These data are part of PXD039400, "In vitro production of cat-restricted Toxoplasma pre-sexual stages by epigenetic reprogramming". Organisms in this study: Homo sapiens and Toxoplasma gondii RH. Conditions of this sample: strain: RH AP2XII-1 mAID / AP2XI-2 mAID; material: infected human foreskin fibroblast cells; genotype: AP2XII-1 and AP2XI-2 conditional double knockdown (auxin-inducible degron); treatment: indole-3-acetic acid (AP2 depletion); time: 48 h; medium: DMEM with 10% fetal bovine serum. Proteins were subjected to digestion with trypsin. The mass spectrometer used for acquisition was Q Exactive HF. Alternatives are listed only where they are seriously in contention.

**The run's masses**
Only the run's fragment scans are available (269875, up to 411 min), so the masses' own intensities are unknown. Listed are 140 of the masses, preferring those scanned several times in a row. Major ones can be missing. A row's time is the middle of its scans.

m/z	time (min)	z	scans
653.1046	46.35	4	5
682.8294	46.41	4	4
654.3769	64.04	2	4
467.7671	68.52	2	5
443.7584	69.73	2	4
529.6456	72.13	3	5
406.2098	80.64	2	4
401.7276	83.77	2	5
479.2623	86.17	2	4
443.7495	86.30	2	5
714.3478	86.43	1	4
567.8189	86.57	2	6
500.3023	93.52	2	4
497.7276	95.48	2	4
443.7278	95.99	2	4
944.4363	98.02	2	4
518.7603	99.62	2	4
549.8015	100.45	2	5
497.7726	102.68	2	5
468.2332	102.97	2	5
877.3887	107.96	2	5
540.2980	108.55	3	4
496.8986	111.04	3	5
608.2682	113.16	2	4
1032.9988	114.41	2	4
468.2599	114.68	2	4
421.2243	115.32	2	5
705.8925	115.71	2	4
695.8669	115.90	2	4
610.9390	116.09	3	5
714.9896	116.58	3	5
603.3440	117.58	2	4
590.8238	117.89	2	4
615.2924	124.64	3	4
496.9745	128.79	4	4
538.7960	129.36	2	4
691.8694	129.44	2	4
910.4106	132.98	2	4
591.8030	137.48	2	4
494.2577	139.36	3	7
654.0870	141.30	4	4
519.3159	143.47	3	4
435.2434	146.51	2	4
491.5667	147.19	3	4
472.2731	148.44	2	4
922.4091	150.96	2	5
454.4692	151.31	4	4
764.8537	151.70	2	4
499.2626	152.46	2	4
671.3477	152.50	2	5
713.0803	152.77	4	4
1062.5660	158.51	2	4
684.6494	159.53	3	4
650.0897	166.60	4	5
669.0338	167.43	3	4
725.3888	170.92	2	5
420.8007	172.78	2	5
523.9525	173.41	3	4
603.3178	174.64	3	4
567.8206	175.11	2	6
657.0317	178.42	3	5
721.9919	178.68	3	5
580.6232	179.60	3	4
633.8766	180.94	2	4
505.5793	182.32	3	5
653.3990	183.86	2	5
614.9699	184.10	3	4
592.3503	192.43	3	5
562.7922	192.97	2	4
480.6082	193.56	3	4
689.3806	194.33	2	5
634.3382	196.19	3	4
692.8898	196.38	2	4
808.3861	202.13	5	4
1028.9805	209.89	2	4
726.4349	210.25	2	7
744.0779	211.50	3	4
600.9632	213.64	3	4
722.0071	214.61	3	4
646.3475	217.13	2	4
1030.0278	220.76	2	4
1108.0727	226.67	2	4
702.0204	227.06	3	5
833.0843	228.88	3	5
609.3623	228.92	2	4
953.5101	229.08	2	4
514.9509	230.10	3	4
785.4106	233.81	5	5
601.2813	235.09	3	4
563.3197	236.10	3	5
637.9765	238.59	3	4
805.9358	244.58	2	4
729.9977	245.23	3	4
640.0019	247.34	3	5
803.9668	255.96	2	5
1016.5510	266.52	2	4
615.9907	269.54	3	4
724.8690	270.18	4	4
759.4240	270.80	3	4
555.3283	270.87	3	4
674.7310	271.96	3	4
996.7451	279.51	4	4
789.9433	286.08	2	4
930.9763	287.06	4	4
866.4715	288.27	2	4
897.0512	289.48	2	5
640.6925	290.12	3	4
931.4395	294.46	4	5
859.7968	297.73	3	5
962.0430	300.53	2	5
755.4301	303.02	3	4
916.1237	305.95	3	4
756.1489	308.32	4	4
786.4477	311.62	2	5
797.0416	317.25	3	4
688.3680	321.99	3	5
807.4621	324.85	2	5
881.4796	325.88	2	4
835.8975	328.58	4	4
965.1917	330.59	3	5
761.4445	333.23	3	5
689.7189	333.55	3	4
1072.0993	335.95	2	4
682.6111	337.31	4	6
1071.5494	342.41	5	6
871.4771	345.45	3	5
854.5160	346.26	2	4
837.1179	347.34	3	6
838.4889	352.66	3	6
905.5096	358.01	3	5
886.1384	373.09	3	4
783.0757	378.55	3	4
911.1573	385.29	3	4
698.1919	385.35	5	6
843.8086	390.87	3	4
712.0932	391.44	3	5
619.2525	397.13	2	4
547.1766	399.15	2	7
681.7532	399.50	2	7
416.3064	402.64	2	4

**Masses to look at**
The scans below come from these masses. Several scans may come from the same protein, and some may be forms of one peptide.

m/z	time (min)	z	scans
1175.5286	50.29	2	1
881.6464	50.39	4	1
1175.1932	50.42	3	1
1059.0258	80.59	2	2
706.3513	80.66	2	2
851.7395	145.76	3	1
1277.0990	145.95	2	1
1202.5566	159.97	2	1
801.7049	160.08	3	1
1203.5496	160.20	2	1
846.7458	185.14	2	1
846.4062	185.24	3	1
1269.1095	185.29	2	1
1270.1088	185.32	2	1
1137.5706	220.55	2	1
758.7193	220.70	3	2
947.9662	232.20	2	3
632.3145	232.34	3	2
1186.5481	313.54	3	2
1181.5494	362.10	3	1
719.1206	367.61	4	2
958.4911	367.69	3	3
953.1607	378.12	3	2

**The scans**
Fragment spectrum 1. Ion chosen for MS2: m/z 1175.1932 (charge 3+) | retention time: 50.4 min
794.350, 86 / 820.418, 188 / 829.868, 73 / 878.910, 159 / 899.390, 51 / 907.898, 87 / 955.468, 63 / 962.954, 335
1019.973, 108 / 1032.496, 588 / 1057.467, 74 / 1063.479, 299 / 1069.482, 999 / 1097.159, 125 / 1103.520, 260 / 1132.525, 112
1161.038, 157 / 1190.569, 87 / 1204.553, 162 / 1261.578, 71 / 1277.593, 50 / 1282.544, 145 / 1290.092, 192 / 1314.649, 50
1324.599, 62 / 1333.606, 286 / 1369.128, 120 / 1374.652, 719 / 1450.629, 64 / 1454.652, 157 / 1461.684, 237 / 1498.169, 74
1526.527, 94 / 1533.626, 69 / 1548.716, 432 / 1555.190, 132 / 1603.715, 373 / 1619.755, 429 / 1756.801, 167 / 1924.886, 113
Top candidate: SETPGGSGNASGNSGGPANPAHASSPSSAPDATSEGLSR
Reliability: almost certain
Protein: UV excision repair protein RAD23 (BN1205_050540, A0A0F7UT30, Toxoplasma gondii)
Peak annotations: {"y8": 820.418, "y10": 1032.496, "y11": 1103.520, "y12": 1190.569, "y13": 1277.593, "y14": 1374.652, "y15": 1461.684, "y16": 1548.716, "y17": 1619.755, "y18": 1756.801, "y18^2": 878.910, "y20": 1924.886, "y20^2": 962.954, "y21^2": 1019.973, "y24^2": 1132.525, "y25^2": 1161.038, "y26^2": 1204.553, "y27^2": 1261.578, "y28^2": 1290.092, "y29^2": 1333.606, "y30^2": 1369.128, "y32^2": 1454.652, "y33^2": 1498.169, "y35^2": 1555.190, "y36^2": 1603.715, "y36^3": 1069.482, "y29-H2O^2": 1324.599}

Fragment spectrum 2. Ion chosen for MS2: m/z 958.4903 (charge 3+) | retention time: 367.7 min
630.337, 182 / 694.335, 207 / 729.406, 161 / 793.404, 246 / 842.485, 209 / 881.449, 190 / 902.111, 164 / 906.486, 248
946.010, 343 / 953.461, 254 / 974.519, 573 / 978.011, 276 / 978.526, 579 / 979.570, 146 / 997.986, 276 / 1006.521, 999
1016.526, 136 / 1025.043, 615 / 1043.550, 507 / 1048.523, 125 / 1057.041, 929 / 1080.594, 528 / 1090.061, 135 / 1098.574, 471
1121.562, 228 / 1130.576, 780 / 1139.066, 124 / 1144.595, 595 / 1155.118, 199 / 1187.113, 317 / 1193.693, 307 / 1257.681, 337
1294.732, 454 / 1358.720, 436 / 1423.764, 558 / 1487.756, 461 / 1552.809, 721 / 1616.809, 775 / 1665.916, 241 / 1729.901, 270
Top candidate: AAAESALFTGPQLEETLTHLVAM[+15.9949]GFPR
Reliability: almost certain
Protein: UV excision repair protein RAD23 (BN1205_050540, A0A0F7UT30, Toxoplasma gondii)
Peak annotations: {"y6": 694.335, "y7": 793.404, "y8": 906.486, "y9": 1043.550, "y10": 1144.595, "y11": 1257.681, "y12": 1358.720, "y13": 1487.756, "y15": 1729.901, "y17^2": 978.011, "y18^2": 1006.521, "y19^2": 1057.041, "y20^2": 1130.576, "y21^2": 1187.113, "y6-CH4SO": 630.337, "y7-CH4SO": 729.406, "y8-CH4SO": 842.485, "y10-CH4SO": 1080.594, "y12-CH4SO": 1294.732, "y13-CH4SO": 1423.764, "y14-CH4SO": 1552.809, "y17-CH4SO^2": 946.010, "y18-CH4SO^2": 974.519, "y19-CH4SO^2": 1025.043, "y19-NH3^2": 1048.523, "y20-CH4SO^2": 1098.574, "y20-H2O^2": 1121.562, "y21-CH4SO^2": 1155.118}

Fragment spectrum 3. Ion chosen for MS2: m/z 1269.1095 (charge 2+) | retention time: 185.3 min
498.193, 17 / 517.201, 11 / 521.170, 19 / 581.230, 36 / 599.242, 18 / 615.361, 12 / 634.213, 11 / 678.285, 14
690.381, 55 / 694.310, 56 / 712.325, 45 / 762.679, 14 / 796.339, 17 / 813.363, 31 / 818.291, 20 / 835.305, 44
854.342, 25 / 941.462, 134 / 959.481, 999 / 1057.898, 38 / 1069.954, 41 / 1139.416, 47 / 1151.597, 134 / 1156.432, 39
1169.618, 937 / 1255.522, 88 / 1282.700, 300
Top candidate: VSFSC[+57.0215]GTDMGNVLPLPGDNNTITK
Reliability: highly likely
Protein: SAG-related sequence SRS52A (TGRH88_054180, A0A7J6JZC9, Toxoplasma gondii)
Peak annotations: {"y6": 690.381, "y9": 959.481, "y11": 1169.618, "y12": 1282.700, "b5": 581.230, "b8": 854.342, "b11": 1156.432, "b12": 1255.522, "y9-H2O": 941.462, "y11-H2O": 1151.597, "b11-NH3": 1139.416, "PGDNN internal": 498.193, "PGDNNT internal": 599.242}

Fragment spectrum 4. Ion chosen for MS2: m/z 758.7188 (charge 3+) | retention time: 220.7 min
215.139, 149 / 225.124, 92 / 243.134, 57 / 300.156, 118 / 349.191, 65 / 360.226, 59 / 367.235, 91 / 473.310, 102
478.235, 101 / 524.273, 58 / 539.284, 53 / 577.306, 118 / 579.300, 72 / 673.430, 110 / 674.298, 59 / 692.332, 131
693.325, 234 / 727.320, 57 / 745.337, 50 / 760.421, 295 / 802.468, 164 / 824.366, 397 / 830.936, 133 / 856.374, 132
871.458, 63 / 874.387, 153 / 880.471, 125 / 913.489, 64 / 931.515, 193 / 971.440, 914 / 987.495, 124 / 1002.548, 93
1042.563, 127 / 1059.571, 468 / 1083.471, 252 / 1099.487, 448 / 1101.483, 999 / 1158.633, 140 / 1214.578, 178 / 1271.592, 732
Top candidate: TLSNEEAELEVGAEETVLNVK
Reliability: almost certain
Protein: UV excision repair protein RAD23 (BN1205_050540, A0A0F7UT30, Toxoplasma gondii)
Peak annotations: {"y3": 360.226, "y4": 473.310, "y6": 673.430, "y7": 802.468, "y8": 931.515, "y9": 1002.548, "y10": 1059.571, "y11": 1158.633, "b2": 215.139, "b6": 674.298, "b7": 745.337, "b8": 874.387, "y8-H2O": 913.489, "b7-H2O": 727.320, "b8-H2O": 856.374, "b10-NH3": 1099.487}

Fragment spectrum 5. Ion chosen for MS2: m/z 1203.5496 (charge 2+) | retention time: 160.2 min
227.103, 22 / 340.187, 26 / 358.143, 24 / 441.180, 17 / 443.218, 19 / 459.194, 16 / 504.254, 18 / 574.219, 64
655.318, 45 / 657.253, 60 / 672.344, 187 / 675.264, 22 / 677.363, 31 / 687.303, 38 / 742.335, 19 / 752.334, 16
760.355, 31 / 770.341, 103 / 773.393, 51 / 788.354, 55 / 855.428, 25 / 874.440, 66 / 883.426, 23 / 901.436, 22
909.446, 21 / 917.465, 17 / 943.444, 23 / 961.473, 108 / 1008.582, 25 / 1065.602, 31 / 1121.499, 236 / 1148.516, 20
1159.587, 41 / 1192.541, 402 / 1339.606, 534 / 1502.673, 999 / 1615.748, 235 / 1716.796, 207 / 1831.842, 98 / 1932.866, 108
Top candidate: LPEMTDTIYFAC[+57.0215]STTPASGANR via the M+3 peak
Reliability: highly likely
Protein: SAG-related sequence SRS52A (TGRH88_054180, A0A7J6JZC9, Toxoplasma gondii)
Peak annotations: {"y5": 504.254, "y7": 672.344, "y8": 773.393, "y9": 874.440, "y10": 961.473, "y11": 1121.499, "y12": 1192.541, "y13": 1339.606, "y14": 1502.673, "y15": 1615.748, "y16": 1716.796, "y17": 1831.842, "y18": 1932.866, "b3": 340.187, "b6": 687.303, "b7": 788.354, "b8": 901.436, "y7-NH3": 655.318, "b7-H2O": 770.341, "b8-H2O": 883.426, "a7": 760.355, "PE internal": 227.103, "PEM internal": 358.143, "PEMT internal": 459.194, "PEMTD internal": 574.219, "PEMTDT internal": 675.264}

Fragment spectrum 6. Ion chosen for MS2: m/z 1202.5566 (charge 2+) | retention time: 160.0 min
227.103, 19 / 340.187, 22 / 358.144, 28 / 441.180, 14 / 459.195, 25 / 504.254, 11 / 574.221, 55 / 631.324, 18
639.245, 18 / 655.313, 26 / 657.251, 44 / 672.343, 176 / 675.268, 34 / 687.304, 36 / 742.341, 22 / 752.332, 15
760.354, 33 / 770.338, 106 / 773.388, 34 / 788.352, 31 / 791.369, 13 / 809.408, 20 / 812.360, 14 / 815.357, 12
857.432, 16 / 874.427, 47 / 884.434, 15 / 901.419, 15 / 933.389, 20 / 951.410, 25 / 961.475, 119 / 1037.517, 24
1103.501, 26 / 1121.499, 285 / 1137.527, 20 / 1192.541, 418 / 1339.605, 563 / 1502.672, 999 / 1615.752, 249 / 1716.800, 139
Top candidate: LPEMTDTIYFAC[+57.0215]STTPASGANR via the M+1 peak
Reliability: almost certain
Protein: SAG-related sequence SRS52A (TGRH88_054180, A0A7J6JZC9, Toxoplasma gondii)
Peak annotations: {"y5": 504.254, "y7": 672.343, "y8": 773.388, "y9": 874.427, "y10": 961.475, "y11": 1121.499, "y12": 1192.541, "y13": 1339.605, "y14": 1502.672, "y15": 1615.752, "y16": 1716.800, "b3": 340.187, "b6": 687.304, "b7": 788.352, "y7-NH3": 655.313, "y11-H2O": 1103.501, "b7-H2O": 770.338, "a7": 760.354, "PE internal": 227.103, "PEM internal": 358.144, "PEMT internal": 459.195, "PEMTD internal": 574.221, "PEMTDT internal": 675.268}

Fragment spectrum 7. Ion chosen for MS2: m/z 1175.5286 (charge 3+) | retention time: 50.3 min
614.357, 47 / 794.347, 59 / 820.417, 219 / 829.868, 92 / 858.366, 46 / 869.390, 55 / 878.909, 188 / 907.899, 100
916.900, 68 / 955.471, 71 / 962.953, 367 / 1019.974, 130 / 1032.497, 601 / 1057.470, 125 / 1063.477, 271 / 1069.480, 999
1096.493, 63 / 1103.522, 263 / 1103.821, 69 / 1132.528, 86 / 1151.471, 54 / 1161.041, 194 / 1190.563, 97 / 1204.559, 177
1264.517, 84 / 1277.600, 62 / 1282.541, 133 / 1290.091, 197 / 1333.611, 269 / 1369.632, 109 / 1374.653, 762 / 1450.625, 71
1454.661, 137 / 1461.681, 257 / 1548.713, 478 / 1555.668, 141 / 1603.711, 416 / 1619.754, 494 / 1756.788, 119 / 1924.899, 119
Top candidate: SETPGGSGNASGNSGGPANPAHASSPSSAPDATSEGLSR via the M+1 peak
Reliability: almost certain
Protein: UV excision repair protein RAD23 (BN1205_050540, A0A0F7UT30, Toxoplasma gondii)
Peak annotations: {"y8": 820.417, "y10": 1032.497, "y11": 1103.522, "y12": 1190.563, "y13": 1277.600, "y14": 1374.653, "y15": 1461.681, "y16": 1548.713, "y17": 1619.754, "y18^2": 878.909, "y20": 1924.899, "y20^2": 962.953, "y21^2": 1019.974, "y24^2": 1132.528, "y25^2": 1161.041, "y26^2": 1204.559, "y28^2": 1290.091, "y29^2": 1333.611, "y32^2": 1454.661, "y36^2": 1603.711, "y36^3": 1069.480, "b10": 858.366}

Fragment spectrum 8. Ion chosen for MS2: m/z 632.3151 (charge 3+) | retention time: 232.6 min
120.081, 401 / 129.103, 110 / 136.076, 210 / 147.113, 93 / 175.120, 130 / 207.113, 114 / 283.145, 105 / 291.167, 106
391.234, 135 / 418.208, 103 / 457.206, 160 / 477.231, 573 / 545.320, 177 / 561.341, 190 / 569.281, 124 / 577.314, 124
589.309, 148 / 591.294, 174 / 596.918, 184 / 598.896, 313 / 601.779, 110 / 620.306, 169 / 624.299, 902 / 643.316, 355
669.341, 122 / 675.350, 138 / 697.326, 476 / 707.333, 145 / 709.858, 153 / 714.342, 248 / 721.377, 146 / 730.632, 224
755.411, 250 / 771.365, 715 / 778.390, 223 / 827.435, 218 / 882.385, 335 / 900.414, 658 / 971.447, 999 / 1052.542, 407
Top candidate: ANLQGETPLAEFFGEGSK
Reliability: highly likely
Protein: SAG-related sequence SRS52A (TGRH88_054180, A0A7J6JZC9, Toxoplasma gondii)
Peak annotations: {"y1": 147.113, "y3": 291.167, "y5": 477.231, "y6": 624.299, "y7": 771.365, "y8": 900.414, "y9": 971.447, "y11^2": 591.294, "b7": 714.342, "y1-H2O": 129.103, "Imm-F": 120.081}

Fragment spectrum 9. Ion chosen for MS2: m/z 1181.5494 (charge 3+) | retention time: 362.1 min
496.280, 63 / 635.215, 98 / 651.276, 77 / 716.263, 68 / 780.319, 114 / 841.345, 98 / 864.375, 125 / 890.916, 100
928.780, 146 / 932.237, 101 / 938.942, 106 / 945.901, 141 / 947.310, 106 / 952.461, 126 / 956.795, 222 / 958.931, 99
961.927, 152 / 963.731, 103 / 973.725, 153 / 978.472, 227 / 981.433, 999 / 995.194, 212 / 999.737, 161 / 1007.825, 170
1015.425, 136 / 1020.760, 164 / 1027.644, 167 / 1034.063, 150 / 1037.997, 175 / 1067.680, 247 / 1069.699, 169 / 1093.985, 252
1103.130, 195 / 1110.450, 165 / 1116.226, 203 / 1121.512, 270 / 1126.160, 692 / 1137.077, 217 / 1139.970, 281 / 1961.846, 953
Top candidate: TVSFLC[+57.0215]DMDIATLLPQDFSHEILDESC[+57.0215]QEK via the M+1 peak
Reliability: about even
Protein: SAG-related sequence SRS52A (TGRH88_054180, A0A7J6JZC9, Toxoplasma gondii), if the peptide is right
Peak annotations: {"y5": 651.276, "y6": 780.319, "y9": 1121.512, "y16": 1961.846, "y16^2": 981.433}

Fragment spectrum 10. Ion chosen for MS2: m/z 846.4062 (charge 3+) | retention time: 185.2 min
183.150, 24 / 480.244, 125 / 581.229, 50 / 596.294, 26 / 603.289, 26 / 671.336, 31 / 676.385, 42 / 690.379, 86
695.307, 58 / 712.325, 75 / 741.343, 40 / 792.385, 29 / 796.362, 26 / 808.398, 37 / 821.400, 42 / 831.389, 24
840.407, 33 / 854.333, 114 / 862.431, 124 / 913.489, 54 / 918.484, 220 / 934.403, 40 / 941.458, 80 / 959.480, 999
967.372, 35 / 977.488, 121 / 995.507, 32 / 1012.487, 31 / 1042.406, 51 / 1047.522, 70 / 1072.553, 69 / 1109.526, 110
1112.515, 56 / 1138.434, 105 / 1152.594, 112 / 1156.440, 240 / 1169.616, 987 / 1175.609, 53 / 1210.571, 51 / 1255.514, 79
The same neutral mass as scan 3, at another charge and at about the same time. Recurring here: scan 3's b5, b8, b11, b12, y6, y9 and y11.
Top candidate: VSFSC[+57.0215]GTDMGNVLPLPGDNNTITK
Reliability: highly likely
Protein: SAG-related sequence SRS52A (TGRH88_054180, A0A7J6JZC9, Toxoplasma gondii)
Peak annotations: {"y6": 690.379, "y8": 862.431, "y9": 959.480, "y9^2": 480.244, "y10": 1072.553, "y11": 1169.616, "b5": 581.229, "b8": 854.333, "b10": 1042.406, "b11": 1156.440, "b12": 1255.514, "y9-H2O": 941.458, "y11-NH3": 1152.594, "y23-H2O^2": 1210.571, "b9-H2O": 967.372, "b11-H2O": 1138.434, "precursor-H2O^3": 840.407}

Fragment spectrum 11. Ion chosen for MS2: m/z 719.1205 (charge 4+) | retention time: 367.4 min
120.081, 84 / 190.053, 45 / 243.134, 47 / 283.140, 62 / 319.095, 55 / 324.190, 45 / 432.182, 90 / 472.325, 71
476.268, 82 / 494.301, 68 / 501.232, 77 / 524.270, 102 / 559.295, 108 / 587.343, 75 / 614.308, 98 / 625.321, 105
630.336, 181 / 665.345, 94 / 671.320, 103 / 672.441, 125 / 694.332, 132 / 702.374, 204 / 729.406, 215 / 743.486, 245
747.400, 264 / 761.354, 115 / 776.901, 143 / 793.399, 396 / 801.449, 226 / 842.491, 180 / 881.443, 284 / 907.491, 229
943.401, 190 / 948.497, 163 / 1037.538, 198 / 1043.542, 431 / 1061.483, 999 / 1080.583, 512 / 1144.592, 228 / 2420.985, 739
Same neutral mass as scan 2, in a different charge state and at about the same time. The peaks in common include that scan's y6, y7, y9 and y10.
Top candidate: AAAESALFTGPQLEETLTHLVAM[+15.9949]GFPR
Reliability: highly likely
Protein: UV excision repair protein RAD23 (BN1205_050540, A0A0F7UT30, Toxoplasma gondii)
Peak annotations: {"y4": 476.268, "y6": 694.332, "y7": 793.399, "y9": 1043.542, "y10": 1144.592, "b6": 501.232, "b7": 614.308, "y5-CH4SO": 559.295, "y6-CH4SO": 630.336, "y7-CH4SO": 729.406, "y8-CH4SO": 842.491, "Imm-F": 120.081}

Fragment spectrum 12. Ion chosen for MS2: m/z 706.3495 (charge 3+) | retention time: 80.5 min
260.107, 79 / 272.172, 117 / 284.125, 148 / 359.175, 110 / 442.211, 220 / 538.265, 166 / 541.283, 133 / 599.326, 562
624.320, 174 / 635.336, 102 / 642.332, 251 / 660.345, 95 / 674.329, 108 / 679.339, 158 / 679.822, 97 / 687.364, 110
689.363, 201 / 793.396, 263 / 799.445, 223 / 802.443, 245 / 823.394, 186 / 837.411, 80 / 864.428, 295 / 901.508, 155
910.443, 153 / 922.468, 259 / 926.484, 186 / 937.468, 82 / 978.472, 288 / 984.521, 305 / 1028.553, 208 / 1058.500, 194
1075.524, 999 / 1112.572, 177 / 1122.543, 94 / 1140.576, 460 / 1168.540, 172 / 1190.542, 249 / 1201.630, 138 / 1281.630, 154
Top candidate: C[+57.0215]VVTVTVPADPNANTC[+57.0215]TVAK
Reliability: almost certain
Protein: SAG-related sequence SRS52A (TGRH88_054180, A0A7J6JZC9, Toxoplasma gondii)
Peak annotations: {"y6": 679.339, "y7": 793.396, "y8": 864.428, "y9": 978.472, "y10": 1075.524, "y10^2": 538.265, "y11": 1190.542, "y13^2": 679.822, "b2": 260.107, "b3": 359.175, "b6": 660.345, "y10-NH3": 1058.500, "b4-H2O": 442.211, "b5-H2O": 541.283, "b6-H2O": 642.332, "PAD internal": 284.125}

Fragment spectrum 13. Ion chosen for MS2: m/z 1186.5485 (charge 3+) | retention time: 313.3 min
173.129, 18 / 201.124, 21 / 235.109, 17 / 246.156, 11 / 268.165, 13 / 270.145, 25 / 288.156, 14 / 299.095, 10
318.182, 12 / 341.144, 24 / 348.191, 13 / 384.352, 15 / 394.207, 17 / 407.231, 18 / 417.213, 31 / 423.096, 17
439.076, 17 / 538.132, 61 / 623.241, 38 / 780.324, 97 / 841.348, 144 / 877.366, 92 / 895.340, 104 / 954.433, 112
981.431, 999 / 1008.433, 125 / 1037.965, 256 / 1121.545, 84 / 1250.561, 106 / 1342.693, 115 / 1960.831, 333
Top candidate: TVSFLC[+57.0215]DM[+15.9949]DIATLLPQDFSHEILDESC[+57.0215]QEK
Reliability: highly likely
Protein: SAG-related sequence SRS52A (TGRH88_054180, A0A7J6JZC9, Toxoplasma gondii)
Peak annotations: {"y6": 780.324, "y7": 895.340, "y8": 1008.433, "y10": 1250.561, "y16^2": 981.431, "y17^2": 1037.965, "b2": 201.124, "b3": 288.156, "b3-H2O": 270.145, "b4-H2O": 417.213, "a2": 173.129, "SF internal": 235.109, "PQD internal": 341.144, "SFL internal": 348.191, "C[+57.0215]DM[+15.9949]D internal": 538.132}

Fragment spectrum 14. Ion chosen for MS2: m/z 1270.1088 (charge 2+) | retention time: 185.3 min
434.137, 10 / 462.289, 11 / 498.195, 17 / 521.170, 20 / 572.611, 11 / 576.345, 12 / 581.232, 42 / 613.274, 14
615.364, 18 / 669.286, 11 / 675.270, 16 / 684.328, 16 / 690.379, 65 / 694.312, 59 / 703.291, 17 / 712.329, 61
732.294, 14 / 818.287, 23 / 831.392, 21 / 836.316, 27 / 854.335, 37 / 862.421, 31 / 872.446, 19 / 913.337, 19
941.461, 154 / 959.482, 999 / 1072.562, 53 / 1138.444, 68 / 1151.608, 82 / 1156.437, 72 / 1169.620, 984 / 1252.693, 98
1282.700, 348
Top candidate: VSFSC[+57.0215]GTDMGNVLPLPGDNNTITK via the M+2 peak
Reliability: highly likely
Protein: SAG-related sequence SRS52A (TGRH88_054180, A0A7J6JZC9, Toxoplasma gondii)
Peak annotations: {"y4": 462.289, "y5": 576.345, "y6": 690.379, "y8": 862.421, "y9": 959.482, "y10": 1072.562, "y11": 1169.620, "y12": 1282.700, "b5": 581.232, "b8": 854.335, "b11": 1156.437, "y9-H2O": 941.461, "y11-H2O": 1151.608, "b8-H2O": 836.316, "b11-H2O": 1138.444, "C[+57.0215]GTD internal": 434.137, "PGDNN internal": 498.195}

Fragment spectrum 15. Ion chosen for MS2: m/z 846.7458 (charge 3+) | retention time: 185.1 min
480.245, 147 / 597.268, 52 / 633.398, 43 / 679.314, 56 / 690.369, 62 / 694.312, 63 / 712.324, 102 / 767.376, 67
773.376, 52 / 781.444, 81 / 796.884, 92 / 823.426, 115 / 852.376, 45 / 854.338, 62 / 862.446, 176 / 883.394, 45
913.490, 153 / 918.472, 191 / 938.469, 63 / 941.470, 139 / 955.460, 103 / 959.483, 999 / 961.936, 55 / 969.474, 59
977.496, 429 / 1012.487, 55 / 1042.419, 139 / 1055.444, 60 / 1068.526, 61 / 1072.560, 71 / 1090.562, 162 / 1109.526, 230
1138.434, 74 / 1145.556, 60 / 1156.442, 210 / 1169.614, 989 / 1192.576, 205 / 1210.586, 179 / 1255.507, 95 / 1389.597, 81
Top candidate: VSFSC[+57.0215]GTDMGNVLPLPGDNNTITK via the M+1 peak
Reliability: highly likely
Protein: SAG-related sequence SRS52A (TGRH88_054180, A0A7J6JZC9, Toxoplasma gondii)
Peak annotations: {"y6": 690.369, "y9": 959.483, "y9^2": 480.245, "y10": 1072.560, "y11": 1169.614, "b8": 854.338, "b11": 1156.442, "b12": 1255.507, "y9-H2O": 941.470, "b11-H2O": 1138.434}

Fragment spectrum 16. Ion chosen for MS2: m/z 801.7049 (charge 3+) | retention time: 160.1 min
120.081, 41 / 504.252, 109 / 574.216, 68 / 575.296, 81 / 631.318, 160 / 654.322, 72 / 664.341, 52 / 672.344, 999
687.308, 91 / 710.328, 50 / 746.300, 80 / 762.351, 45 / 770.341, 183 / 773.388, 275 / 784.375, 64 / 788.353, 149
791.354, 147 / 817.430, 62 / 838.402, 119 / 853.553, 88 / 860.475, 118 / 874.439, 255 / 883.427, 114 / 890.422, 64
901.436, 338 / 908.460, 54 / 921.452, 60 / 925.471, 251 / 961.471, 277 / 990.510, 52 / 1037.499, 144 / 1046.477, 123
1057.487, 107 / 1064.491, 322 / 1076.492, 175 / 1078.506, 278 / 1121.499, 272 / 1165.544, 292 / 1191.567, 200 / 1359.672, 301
Top candidate: LPEMTDTIYFAC[+57.0215]STTPASGANR
Reliability: almost certain
Protein: SAG-related sequence SRS52A (TGRH88_054180, A0A7J6JZC9, Toxoplasma gondii)
Peak annotations: {"y5": 504.252, "y6": 575.296, "y7": 672.344, "y8": 773.388, "y9": 874.439, "y10": 961.471, "y11": 1121.499, "b6": 687.308, "b7": 788.353, "b8": 901.436, "b9": 1064.491, "y7-H2O": 654.322, "b7-H2O": 770.341, "b8-H2O": 883.427, "b9-H2O": 1046.477, "PEMTD internal": 574.216, "Imm-F": 120.081}

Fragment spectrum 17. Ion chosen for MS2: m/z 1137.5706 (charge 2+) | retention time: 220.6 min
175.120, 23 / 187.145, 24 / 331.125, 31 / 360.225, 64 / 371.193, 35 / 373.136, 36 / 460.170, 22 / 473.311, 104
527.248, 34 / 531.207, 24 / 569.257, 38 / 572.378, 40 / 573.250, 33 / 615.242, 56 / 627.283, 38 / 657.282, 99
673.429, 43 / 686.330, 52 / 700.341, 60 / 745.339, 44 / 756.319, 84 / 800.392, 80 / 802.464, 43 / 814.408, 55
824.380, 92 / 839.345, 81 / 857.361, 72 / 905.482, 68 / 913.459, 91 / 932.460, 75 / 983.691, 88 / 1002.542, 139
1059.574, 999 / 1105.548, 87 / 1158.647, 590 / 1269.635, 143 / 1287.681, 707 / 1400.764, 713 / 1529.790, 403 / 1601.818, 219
Same neutral mass as scan 4, in a different charge state and at about the same time. The peaks in common include scan 4's b7, y3, y4, y6, y7, y9, y10 and y11.
Top candidate: TLSNEEAELEVGAEETVLNVK
Reliability: almost certain
Protein: UV excision repair protein RAD23 (BN1205_050540, A0A0F7UT30, Toxoplasma gondii)
Peak annotations: {"y3": 360.225, "y4": 473.311, "y5": 572.378, "y6": 673.429, "y7": 802.464, "y9": 1002.542, "y10": 1059.574, "y11": 1158.647, "y12": 1287.681, "y13": 1400.764, "y14": 1529.790, "b7": 745.339, "b5-H2O": 527.248, "b6-NH3": 657.282, "b8-NH3": 857.361, "a2": 187.145, "SNE internal": 331.125, "NEE internal": 373.136, "SNEE internal": 460.170}

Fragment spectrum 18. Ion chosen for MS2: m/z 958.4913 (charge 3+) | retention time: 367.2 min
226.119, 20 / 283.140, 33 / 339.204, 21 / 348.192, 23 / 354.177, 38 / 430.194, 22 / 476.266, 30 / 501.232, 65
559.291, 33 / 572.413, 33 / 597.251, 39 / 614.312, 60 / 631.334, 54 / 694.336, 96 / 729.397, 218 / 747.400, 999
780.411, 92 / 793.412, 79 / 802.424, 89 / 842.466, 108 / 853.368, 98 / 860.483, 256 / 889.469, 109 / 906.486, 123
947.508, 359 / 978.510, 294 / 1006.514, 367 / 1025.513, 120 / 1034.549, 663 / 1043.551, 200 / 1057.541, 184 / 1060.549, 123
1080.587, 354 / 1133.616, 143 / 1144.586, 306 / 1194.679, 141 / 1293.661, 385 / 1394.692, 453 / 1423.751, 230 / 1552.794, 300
The same neutral mass as scan 11, in a different charge state and at about the same time. The peaks in common include that scan's b6, b7, y4, y6, y7 and y9.
Top candidate: AAAESALFTGPQLEETLTHLVAM[+15.9949]GFPR
Reliability: highly likely
Protein: UV excision repair protein RAD23 (BN1205_050540, A0A0F7UT30, Toxoplasma gondii)
Peak annotations: {"y4": 476.266, "y6": 694.336, "y7": 793.412, "y8": 906.486, "y9": 1043.551, "y18^2": 1006.514, "b5": 430.194, "b6": 501.232, "b7": 614.312, "b12": 1144.586, "y8-NH3": 889.469}
Further peaks fit a co-eluting peptide: ESEAC[+57.0215]MTAALEALVTC[+57.0215]VSSLPSSSTIR (3+), giving y7 747.400, y8 860.483, y10 1034.549, y11 1133.616, y13 1394.692

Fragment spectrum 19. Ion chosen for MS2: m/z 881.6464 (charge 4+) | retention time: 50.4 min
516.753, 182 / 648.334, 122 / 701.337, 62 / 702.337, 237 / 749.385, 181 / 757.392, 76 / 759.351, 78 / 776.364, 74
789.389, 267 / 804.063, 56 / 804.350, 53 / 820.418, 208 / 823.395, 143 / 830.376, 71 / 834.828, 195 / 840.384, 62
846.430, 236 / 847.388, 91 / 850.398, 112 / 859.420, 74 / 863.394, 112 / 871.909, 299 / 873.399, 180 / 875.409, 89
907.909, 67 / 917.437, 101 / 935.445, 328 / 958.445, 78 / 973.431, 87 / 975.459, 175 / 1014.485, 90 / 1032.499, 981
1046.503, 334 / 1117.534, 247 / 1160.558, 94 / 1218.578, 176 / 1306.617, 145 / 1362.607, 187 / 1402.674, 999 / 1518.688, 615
Top candidate: SETPGGSGNASGNSGGPANPAHASSPSSAPDATSEGLSR
Reliability: about even
Protein: UV excision repair protein RAD23 (BN1205_050540, A0A0F7UT30, Toxoplasma gondii), if the peptide is right
Peak annotations: {"y6": 648.334, "y7": 749.385, "y8": 820.418, "y9": 935.445, "y10": 1032.499, "y10^2": 516.753, "y9-H2O": 917.437, "y10-H2O": 1014.485}

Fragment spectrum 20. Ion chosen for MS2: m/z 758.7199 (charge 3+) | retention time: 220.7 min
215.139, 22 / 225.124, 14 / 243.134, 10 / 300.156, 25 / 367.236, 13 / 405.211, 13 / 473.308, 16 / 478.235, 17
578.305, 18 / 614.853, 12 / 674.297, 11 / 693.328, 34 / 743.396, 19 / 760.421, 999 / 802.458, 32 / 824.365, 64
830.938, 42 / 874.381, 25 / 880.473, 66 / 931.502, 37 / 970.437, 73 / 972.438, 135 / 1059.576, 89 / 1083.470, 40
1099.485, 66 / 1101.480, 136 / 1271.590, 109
The same precursor as scan 4 and at about the same time. Recurring here: that scan's b2, b6, b8, y4, y7, y8 and y10.
Top candidate: TLSNEEAELEVGAEETVLNVK
Reliability: highly likely
Protein: UV excision repair protein RAD23 (BN1205_050540, A0A0F7UT30, Toxoplasma gondii)
Peak annotations: {"y4": 473.308, "y7": 802.458, "y8": 931.502, "y10": 1059.576, "b2": 215.139, "b6": 674.297, "b8": 874.381, "b9-NH3": 970.437, "b10-NH3": 1099.485}

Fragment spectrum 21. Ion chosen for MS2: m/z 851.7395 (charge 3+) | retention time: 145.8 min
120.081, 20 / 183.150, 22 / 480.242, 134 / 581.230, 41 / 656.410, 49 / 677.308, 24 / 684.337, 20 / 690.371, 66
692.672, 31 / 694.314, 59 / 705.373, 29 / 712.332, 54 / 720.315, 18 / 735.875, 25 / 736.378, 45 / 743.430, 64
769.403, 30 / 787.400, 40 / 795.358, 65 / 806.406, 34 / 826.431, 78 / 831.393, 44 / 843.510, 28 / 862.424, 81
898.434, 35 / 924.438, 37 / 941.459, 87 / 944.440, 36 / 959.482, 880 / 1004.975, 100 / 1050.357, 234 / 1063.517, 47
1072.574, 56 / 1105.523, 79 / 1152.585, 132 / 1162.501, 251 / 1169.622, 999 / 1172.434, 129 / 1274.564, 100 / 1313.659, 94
Relative to scan 3, this peptide measures about 15.99 Da heavier. Shared peaks include that scan's b5, y6, y9 and y11. Shifted by that mass: scan 3's b11 to 1172.434.
Top candidate: VSFSC[+57.0215]GTDM[+15.9949]GNVLPLPGDNNTITK
Reliability: highly likely
Protein: SAG-related sequence SRS52A (TGRH88_054180, A0A7J6JZC9, Toxoplasma gondii)
Peak annotations: {"y6": 690.371, "y8": 862.424, "y9": 959.482, "y9^2": 480.242, "y10": 1072.574, "y11": 1169.622, "b5": 581.230, "b11": 1172.434, "y7-H2O": 787.400, "y9-H2O": 941.459, "y11-NH3": 1152.585, "Imm-F": 120.081}

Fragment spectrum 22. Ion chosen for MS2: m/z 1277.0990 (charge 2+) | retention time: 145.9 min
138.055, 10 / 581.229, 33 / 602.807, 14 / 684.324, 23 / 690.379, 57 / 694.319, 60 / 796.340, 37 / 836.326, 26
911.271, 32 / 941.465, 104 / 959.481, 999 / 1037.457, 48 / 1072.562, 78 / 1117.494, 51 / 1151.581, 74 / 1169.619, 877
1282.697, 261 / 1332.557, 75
Same neutral mass as scan 21, in a different charge state and at about the same time. Recurring here: scan 21's y6, y9, y10 and y11.
Top candidate: VSFSC[+57.0215]GTDM[+15.9949]GNVLPLPGDNNTITK
Reliability: highly likely
Protein: SAG-related sequence SRS52A (TGRH88_054180, A0A7J6JZC9, Toxoplasma gondii)
Peak annotations: {"y6": 690.379, "y9": 959.481, "y10": 1072.562, "y11": 1169.619, "y12": 1282.697, "y9-H2O": 941.465, "b8-H2O": 836.326}

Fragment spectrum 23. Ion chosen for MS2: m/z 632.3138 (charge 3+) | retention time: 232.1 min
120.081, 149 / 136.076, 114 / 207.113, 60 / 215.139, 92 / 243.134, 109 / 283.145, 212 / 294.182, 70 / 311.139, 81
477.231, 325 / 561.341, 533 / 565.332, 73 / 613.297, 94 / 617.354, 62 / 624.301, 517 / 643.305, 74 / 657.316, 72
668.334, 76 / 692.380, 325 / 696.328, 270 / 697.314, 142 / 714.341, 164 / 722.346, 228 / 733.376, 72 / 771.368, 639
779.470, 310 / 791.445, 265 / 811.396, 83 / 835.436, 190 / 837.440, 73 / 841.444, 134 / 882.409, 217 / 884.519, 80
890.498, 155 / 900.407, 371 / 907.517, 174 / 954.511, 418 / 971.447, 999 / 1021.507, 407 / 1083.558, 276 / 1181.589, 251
The same precursor as scan 8. Recurring here: scan 8's b7, y5, y6, y7, y8 and y9.
Top candidate: ANLQGETPLAEFFGEGSK
Reliability: highly likely
Protein: SAG-related sequence SRS52A (TGRH88_054180, A0A7J6JZC9, Toxoplasma gondii)
Peak annotations: {"y5": 477.231, "y6": 624.301, "y7": 771.368, "y8": 900.407, "y9": 971.447, "y11": 1181.589, "b6": 613.297, "b7": 714.341, "b8": 811.396, "y8-H2O": 882.409, "b7-H2O": 696.328, "b7-NH3": 697.314, "Imm-F": 120.081}

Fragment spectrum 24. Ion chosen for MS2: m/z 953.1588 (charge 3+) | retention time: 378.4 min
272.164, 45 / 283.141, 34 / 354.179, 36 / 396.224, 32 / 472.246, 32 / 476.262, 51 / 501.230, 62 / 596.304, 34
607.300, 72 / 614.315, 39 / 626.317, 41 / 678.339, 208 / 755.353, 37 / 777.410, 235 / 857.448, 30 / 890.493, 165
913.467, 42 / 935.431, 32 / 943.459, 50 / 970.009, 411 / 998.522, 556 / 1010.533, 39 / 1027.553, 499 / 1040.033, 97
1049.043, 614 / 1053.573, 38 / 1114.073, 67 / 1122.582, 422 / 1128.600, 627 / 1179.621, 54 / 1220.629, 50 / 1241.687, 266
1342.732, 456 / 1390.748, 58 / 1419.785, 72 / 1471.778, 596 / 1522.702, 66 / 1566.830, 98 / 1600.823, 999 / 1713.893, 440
Compared with scan 2, the neutral mass is about 15.99 Da lighter. Shifted by that mass: scan 2's y6 to 678.339, y7 to 777.410, y8 to 890.493, y9 to 1027.553, y10 to 1128.600.
Top candidate: AAAESALFTGPQLEETLTHLVAMGFPR
Reliability: almost certain
Protein: UV excision repair protein RAD23 (BN1205_050540, A0A0F7UT30, Toxoplasma gondii)
Peak annotations: {"y4": 476.262, "y5": 607.300, "y6": 678.339, "y7": 777.410, "y8": 890.493, "y9": 1027.553, "y10": 1128.600, "y11": 1241.687, "y12": 1342.732, "y13": 1471.778, "y14": 1600.823, "y15": 1713.893, "y15^2": 857.448, "y17^2": 970.009, "y18^2": 998.522, "y19^2": 1049.043, "y20^2": 1122.582, "b6": 501.230, "b7": 614.315, "y9-NH3": 1010.533, "y19-H2O^2": 1040.033, "y20-NH3^2": 1114.073, "b7-H2O": 596.304, "GPQ internal": 283.141, "GPQL internal": 396.224}

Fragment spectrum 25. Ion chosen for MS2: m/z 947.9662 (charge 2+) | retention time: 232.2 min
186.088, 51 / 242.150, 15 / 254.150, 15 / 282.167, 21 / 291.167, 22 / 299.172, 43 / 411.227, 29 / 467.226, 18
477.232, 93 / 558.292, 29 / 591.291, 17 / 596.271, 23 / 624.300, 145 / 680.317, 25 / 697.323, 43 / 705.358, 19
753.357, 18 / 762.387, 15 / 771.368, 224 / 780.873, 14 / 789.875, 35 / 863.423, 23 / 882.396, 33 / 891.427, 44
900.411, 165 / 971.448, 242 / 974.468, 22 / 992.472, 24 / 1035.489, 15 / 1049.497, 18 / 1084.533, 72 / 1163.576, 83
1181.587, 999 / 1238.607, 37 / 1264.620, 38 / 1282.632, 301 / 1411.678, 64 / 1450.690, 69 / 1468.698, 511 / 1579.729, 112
The same neutral mass as scan 23, at another charge and at about the same time. Recurring here: scan 23's y5, y6, y7, y8, y9 and y11.
Top candidate: ANLQGETPLAEFFGEGSK
Reliability: almost certain
Protein: SAG-related sequence SRS52A (TGRH88_054180, A0A7J6JZC9, Toxoplasma gondii)
Peak annotations: {"y3": 291.167, "y5": 477.232, "y6": 624.300, "y7": 771.368, "y8": 900.411, "y9": 971.448, "y10": 1084.533, "y11": 1181.587, "y11^2": 591.291, "y12": 1282.632, "y13": 1411.678, "y14": 1468.698, "b2": 186.088, "b3": 299.172, "y7-H2O": 753.357, "y8-H2O": 882.396, "y11-H2O": 1163.576, "y12-H2O": 1264.620, "y14-H2O": 1450.690, "y15-NH3": 1579.729, "y15-H2O^2": 789.875, "b5-NH3": 467.226, "b6-NH3": 596.271, "b7-NH3": 697.323, "LQ internal": 242.150, "PLAE internal": 411.227, "PLAEF internal": 558.292, "PLAEFF internal": 705.358}

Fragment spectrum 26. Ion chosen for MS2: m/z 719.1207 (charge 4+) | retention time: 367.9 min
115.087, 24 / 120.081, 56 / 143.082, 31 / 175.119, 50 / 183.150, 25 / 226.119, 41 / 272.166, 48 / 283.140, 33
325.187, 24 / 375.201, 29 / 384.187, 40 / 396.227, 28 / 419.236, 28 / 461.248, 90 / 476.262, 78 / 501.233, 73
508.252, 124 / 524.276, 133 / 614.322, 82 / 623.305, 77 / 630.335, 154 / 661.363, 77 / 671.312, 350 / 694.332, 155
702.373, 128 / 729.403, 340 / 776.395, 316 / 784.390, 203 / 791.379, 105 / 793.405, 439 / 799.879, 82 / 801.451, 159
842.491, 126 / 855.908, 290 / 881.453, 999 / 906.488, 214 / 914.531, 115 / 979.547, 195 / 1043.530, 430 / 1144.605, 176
Same precursor as scan 11. The peaks in common include that scan's b6, b7, y4, y6, y7, y9 and y10.
Top candidate: AAAESALFTGPQLEETLTHLVAM[+15.9949]GFPR
Reliability: highly likely
Protein: UV excision repair protein RAD23 (BN1205_050540, A0A0F7UT30, Toxoplasma gondii)
Peak annotations: {"y1": 175.119, "y3": 419.236, "y4": 476.262, "y5": 623.305, "y6": 694.332, "y7": 793.405, "y8": 906.488, "y9": 1043.530, "y10": 1144.605, "b2": 143.082, "b6": 501.233, "b7": 614.322, "y6-CH4SO": 630.335, "y7-CH4SO": 729.403, "y8-CH4SO": 842.491, "y9-CH4SO": 979.547, "a2": 115.087, "GPQ internal": 283.140, "TGPQ internal": 384.187, "GPQL internal": 396.227, "Imm-F": 120.081}

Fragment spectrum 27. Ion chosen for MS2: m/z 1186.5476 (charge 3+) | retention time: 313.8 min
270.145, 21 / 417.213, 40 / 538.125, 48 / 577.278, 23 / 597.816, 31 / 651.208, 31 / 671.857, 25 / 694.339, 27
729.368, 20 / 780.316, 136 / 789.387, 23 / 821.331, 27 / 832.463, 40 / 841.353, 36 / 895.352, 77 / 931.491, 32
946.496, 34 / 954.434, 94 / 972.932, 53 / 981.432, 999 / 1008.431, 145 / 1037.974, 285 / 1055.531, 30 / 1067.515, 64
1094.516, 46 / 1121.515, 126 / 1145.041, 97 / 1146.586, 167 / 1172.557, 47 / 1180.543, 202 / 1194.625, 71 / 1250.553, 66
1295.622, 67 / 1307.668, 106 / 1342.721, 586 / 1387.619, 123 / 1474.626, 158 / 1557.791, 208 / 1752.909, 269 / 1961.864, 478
Same precursor as scan 13. Recurring here: that scan's y6, y7, y8, y10, y16^2 and y17^2.
Top candidate: TVSFLC[+57.0215]DM[+15.9949]DIATLLPQDFSHEILDESC[+57.0215]QEK
Reliability: highly likely
Protein: SAG-related sequence SRS52A (TGRH88_054180, A0A7J6JZC9, Toxoplasma gondii)
Peak annotations: {"y6": 780.316, "y7": 895.352, "y8": 1008.431, "y9": 1121.515, "y10": 1250.553, "y11": 1387.619, "y16": 1961.864, "y16^2": 981.432, "y17^2": 1037.974, "y18^2": 1094.516, "y19^2": 1145.041, "b3-H2O": 270.145, "b4-H2O": 417.213, "C[+57.0215]DM[+15.9949]D internal": 538.125}

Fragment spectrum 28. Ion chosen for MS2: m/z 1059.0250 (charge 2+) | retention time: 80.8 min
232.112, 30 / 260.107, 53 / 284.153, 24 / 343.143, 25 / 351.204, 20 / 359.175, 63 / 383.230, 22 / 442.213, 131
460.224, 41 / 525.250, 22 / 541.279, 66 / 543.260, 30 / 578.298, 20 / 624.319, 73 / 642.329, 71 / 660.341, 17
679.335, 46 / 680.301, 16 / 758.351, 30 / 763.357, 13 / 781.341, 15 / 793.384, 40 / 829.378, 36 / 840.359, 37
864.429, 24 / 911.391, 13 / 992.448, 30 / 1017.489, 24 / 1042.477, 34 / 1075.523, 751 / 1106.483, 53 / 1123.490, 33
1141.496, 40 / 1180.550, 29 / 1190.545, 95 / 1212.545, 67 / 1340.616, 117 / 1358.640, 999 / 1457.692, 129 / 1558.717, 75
The same neutral mass as scan 12, in a different charge state and at about the same time. Shared peaks include scan 12's b2, b3, b6, y7, y8, y10 and y11.
Top candidate: C[+57.0215]VVTVTVPADPNANTC[+57.0215]TVAK
Reliability: almost certain
Protein: SAG-related sequence SRS52A (TGRH88_054180, A0A7J6JZC9, Toxoplasma gondii)
Peak annotations: {"y5": 578.298, "y7": 793.384, "y8": 864.429, "y10": 1075.523, "y11": 1190.545, "y13": 1358.640, "b2": 260.107, "b3": 359.175, "b4": 460.224, "b6": 660.341, "b4-H2O": 442.213, "b5-H2O": 541.279, "b6-H2O": 642.329, "a2": 232.112}

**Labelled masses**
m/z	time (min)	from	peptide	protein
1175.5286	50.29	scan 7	SETPGGSGNASGNSGGPANPAHASSPSSAPDATSEGLSR via the M+1 peak	UV excision repair protein RAD23 (A0A0F7UT30)
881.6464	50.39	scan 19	SETPGGSGNASGNSGGPANPAHASSPSSAPDATSEGLSR (uncertain)	UV excision repair protein RAD23 (A0A0F7UT30), if the peptide is right
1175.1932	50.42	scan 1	SETPGGSGNASGNSGGPANPAHASSPSSAPDATSEGLSR	UV excision repair protein RAD23 (A0A0F7UT30)
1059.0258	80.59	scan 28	C[+57.0215]VVTVTVPADPNANTC[+57.0215]TVAK	SAG-related sequence SRS52A (A0A7J6JZC9)
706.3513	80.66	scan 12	C[+57.0215]VVTVTVPADPNANTC[+57.0215]TVAK	SAG-related sequence SRS52A (A0A7J6JZC9)
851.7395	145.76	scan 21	VSFSC[+57.0215]GTDM[+15.9949]GNVLPLPGDNNTITK	SAG-related sequence SRS52A (A0A7J6JZC9)
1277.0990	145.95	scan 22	VSFSC[+57.0215]GTDM[+15.9949]GNVLPLPGDNNTITK	SAG-related sequence SRS52A (A0A7J6JZC9)
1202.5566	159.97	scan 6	LPEMTDTIYFAC[+57.0215]STTPASGANR via the M+1 peak	SAG-related sequence SRS52A (A0A7J6JZC9)
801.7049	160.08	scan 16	LPEMTDTIYFAC[+57.0215]STTPASGANR	SAG-related sequence SRS52A (A0A7J6JZC9)
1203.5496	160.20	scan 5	LPEMTDTIYFAC[+57.0215]STTPASGANR via the M+3 peak	SAG-related sequence SRS52A (A0A7J6JZC9)
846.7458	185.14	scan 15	VSFSC[+57.0215]GTDMGNVLPLPGDNNTITK via the M+1 peak	SAG-related sequence SRS52A (A0A7J6JZC9)
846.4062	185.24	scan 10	VSFSC[+57.0215]GTDMGNVLPLPGDNNTITK	SAG-related sequence SRS52A (A0A7J6JZC9)
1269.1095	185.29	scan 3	VSFSC[+57.0215]GTDMGNVLPLPGDNNTITK	SAG-related sequence SRS52A (A0A7J6JZC9)
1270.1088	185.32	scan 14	VSFSC[+57.0215]GTDMGNVLPLPGDNNTITK via the M+2 peak	SAG-related sequence SRS52A (A0A7J6JZC9)
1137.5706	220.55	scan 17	TLSNEEAELEVGAEETVLNVK	UV excision repair protein RAD23 (A0A0F7UT30)
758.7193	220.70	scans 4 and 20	TLSNEEAELEVGAEETVLNVK	UV excision repair protein RAD23 (A0A0F7UT30)
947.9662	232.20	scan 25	ANLQGETPLAEFFGEGSK	SAG-related sequence SRS52A (A0A7J6JZC9)
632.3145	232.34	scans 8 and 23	ANLQGETPLAEFFGEGSK	SAG-related sequence SRS52A (A0A7J6JZC9)
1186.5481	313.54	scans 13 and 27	TVSFLC[+57.0215]DM[+15.9949]DIATLLPQDFSHEILDESC[+57.0215]QEK	SAG-related sequence SRS52A (A0A7J6JZC9)
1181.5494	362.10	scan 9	TVSFLC[+57.0215]DMDIATLLPQDFSHEILDESC[+57.0215]QEK via the M+1 peak (uncertain)	SAG-related sequence SRS52A (A0A7J6JZC9), if the peptide is right
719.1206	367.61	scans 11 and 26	AAAESALFTGPQLEETLTHLVAM[+15.9949]GFPR	UV excision repair protein RAD23 (A0A0F7UT30)
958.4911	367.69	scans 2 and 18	AAAESALFTGPQLEETLTHLVAM[+15.9949]GFPR	UV excision repair protein RAD23 (A0A0F7UT30)
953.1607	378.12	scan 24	AAAESALFTGPQLEETLTHLVAMGFPR	UV excision repair protein RAD23 (A0A0F7UT30)

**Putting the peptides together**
- Scans 1, 2, 4, 7, 11, 17, 18, 20, 24 and 26: 3 peptides of UV excision repair protein RAD23 (BN1205_050540, A0A0F7UT30, Toxoplasma gondii). These scans cover residues 7-27 and 122-187 of its 380 residues. Scan 19 may belong here too.
- Scans 3, 5, 6, 8, 10, 12, 13, 14, 15, 16, 21, 22, 23, 25, 27 and 28: 5 peptides of SAG-related sequence SRS52A (TGRH88_054180, A0A7J6JZC9, Toxoplasma gondii). These scans cover residues 94-117, 122-139, 162-183, 202-221 and 234-263 of its 358 residues. Scan 9 may belong here too.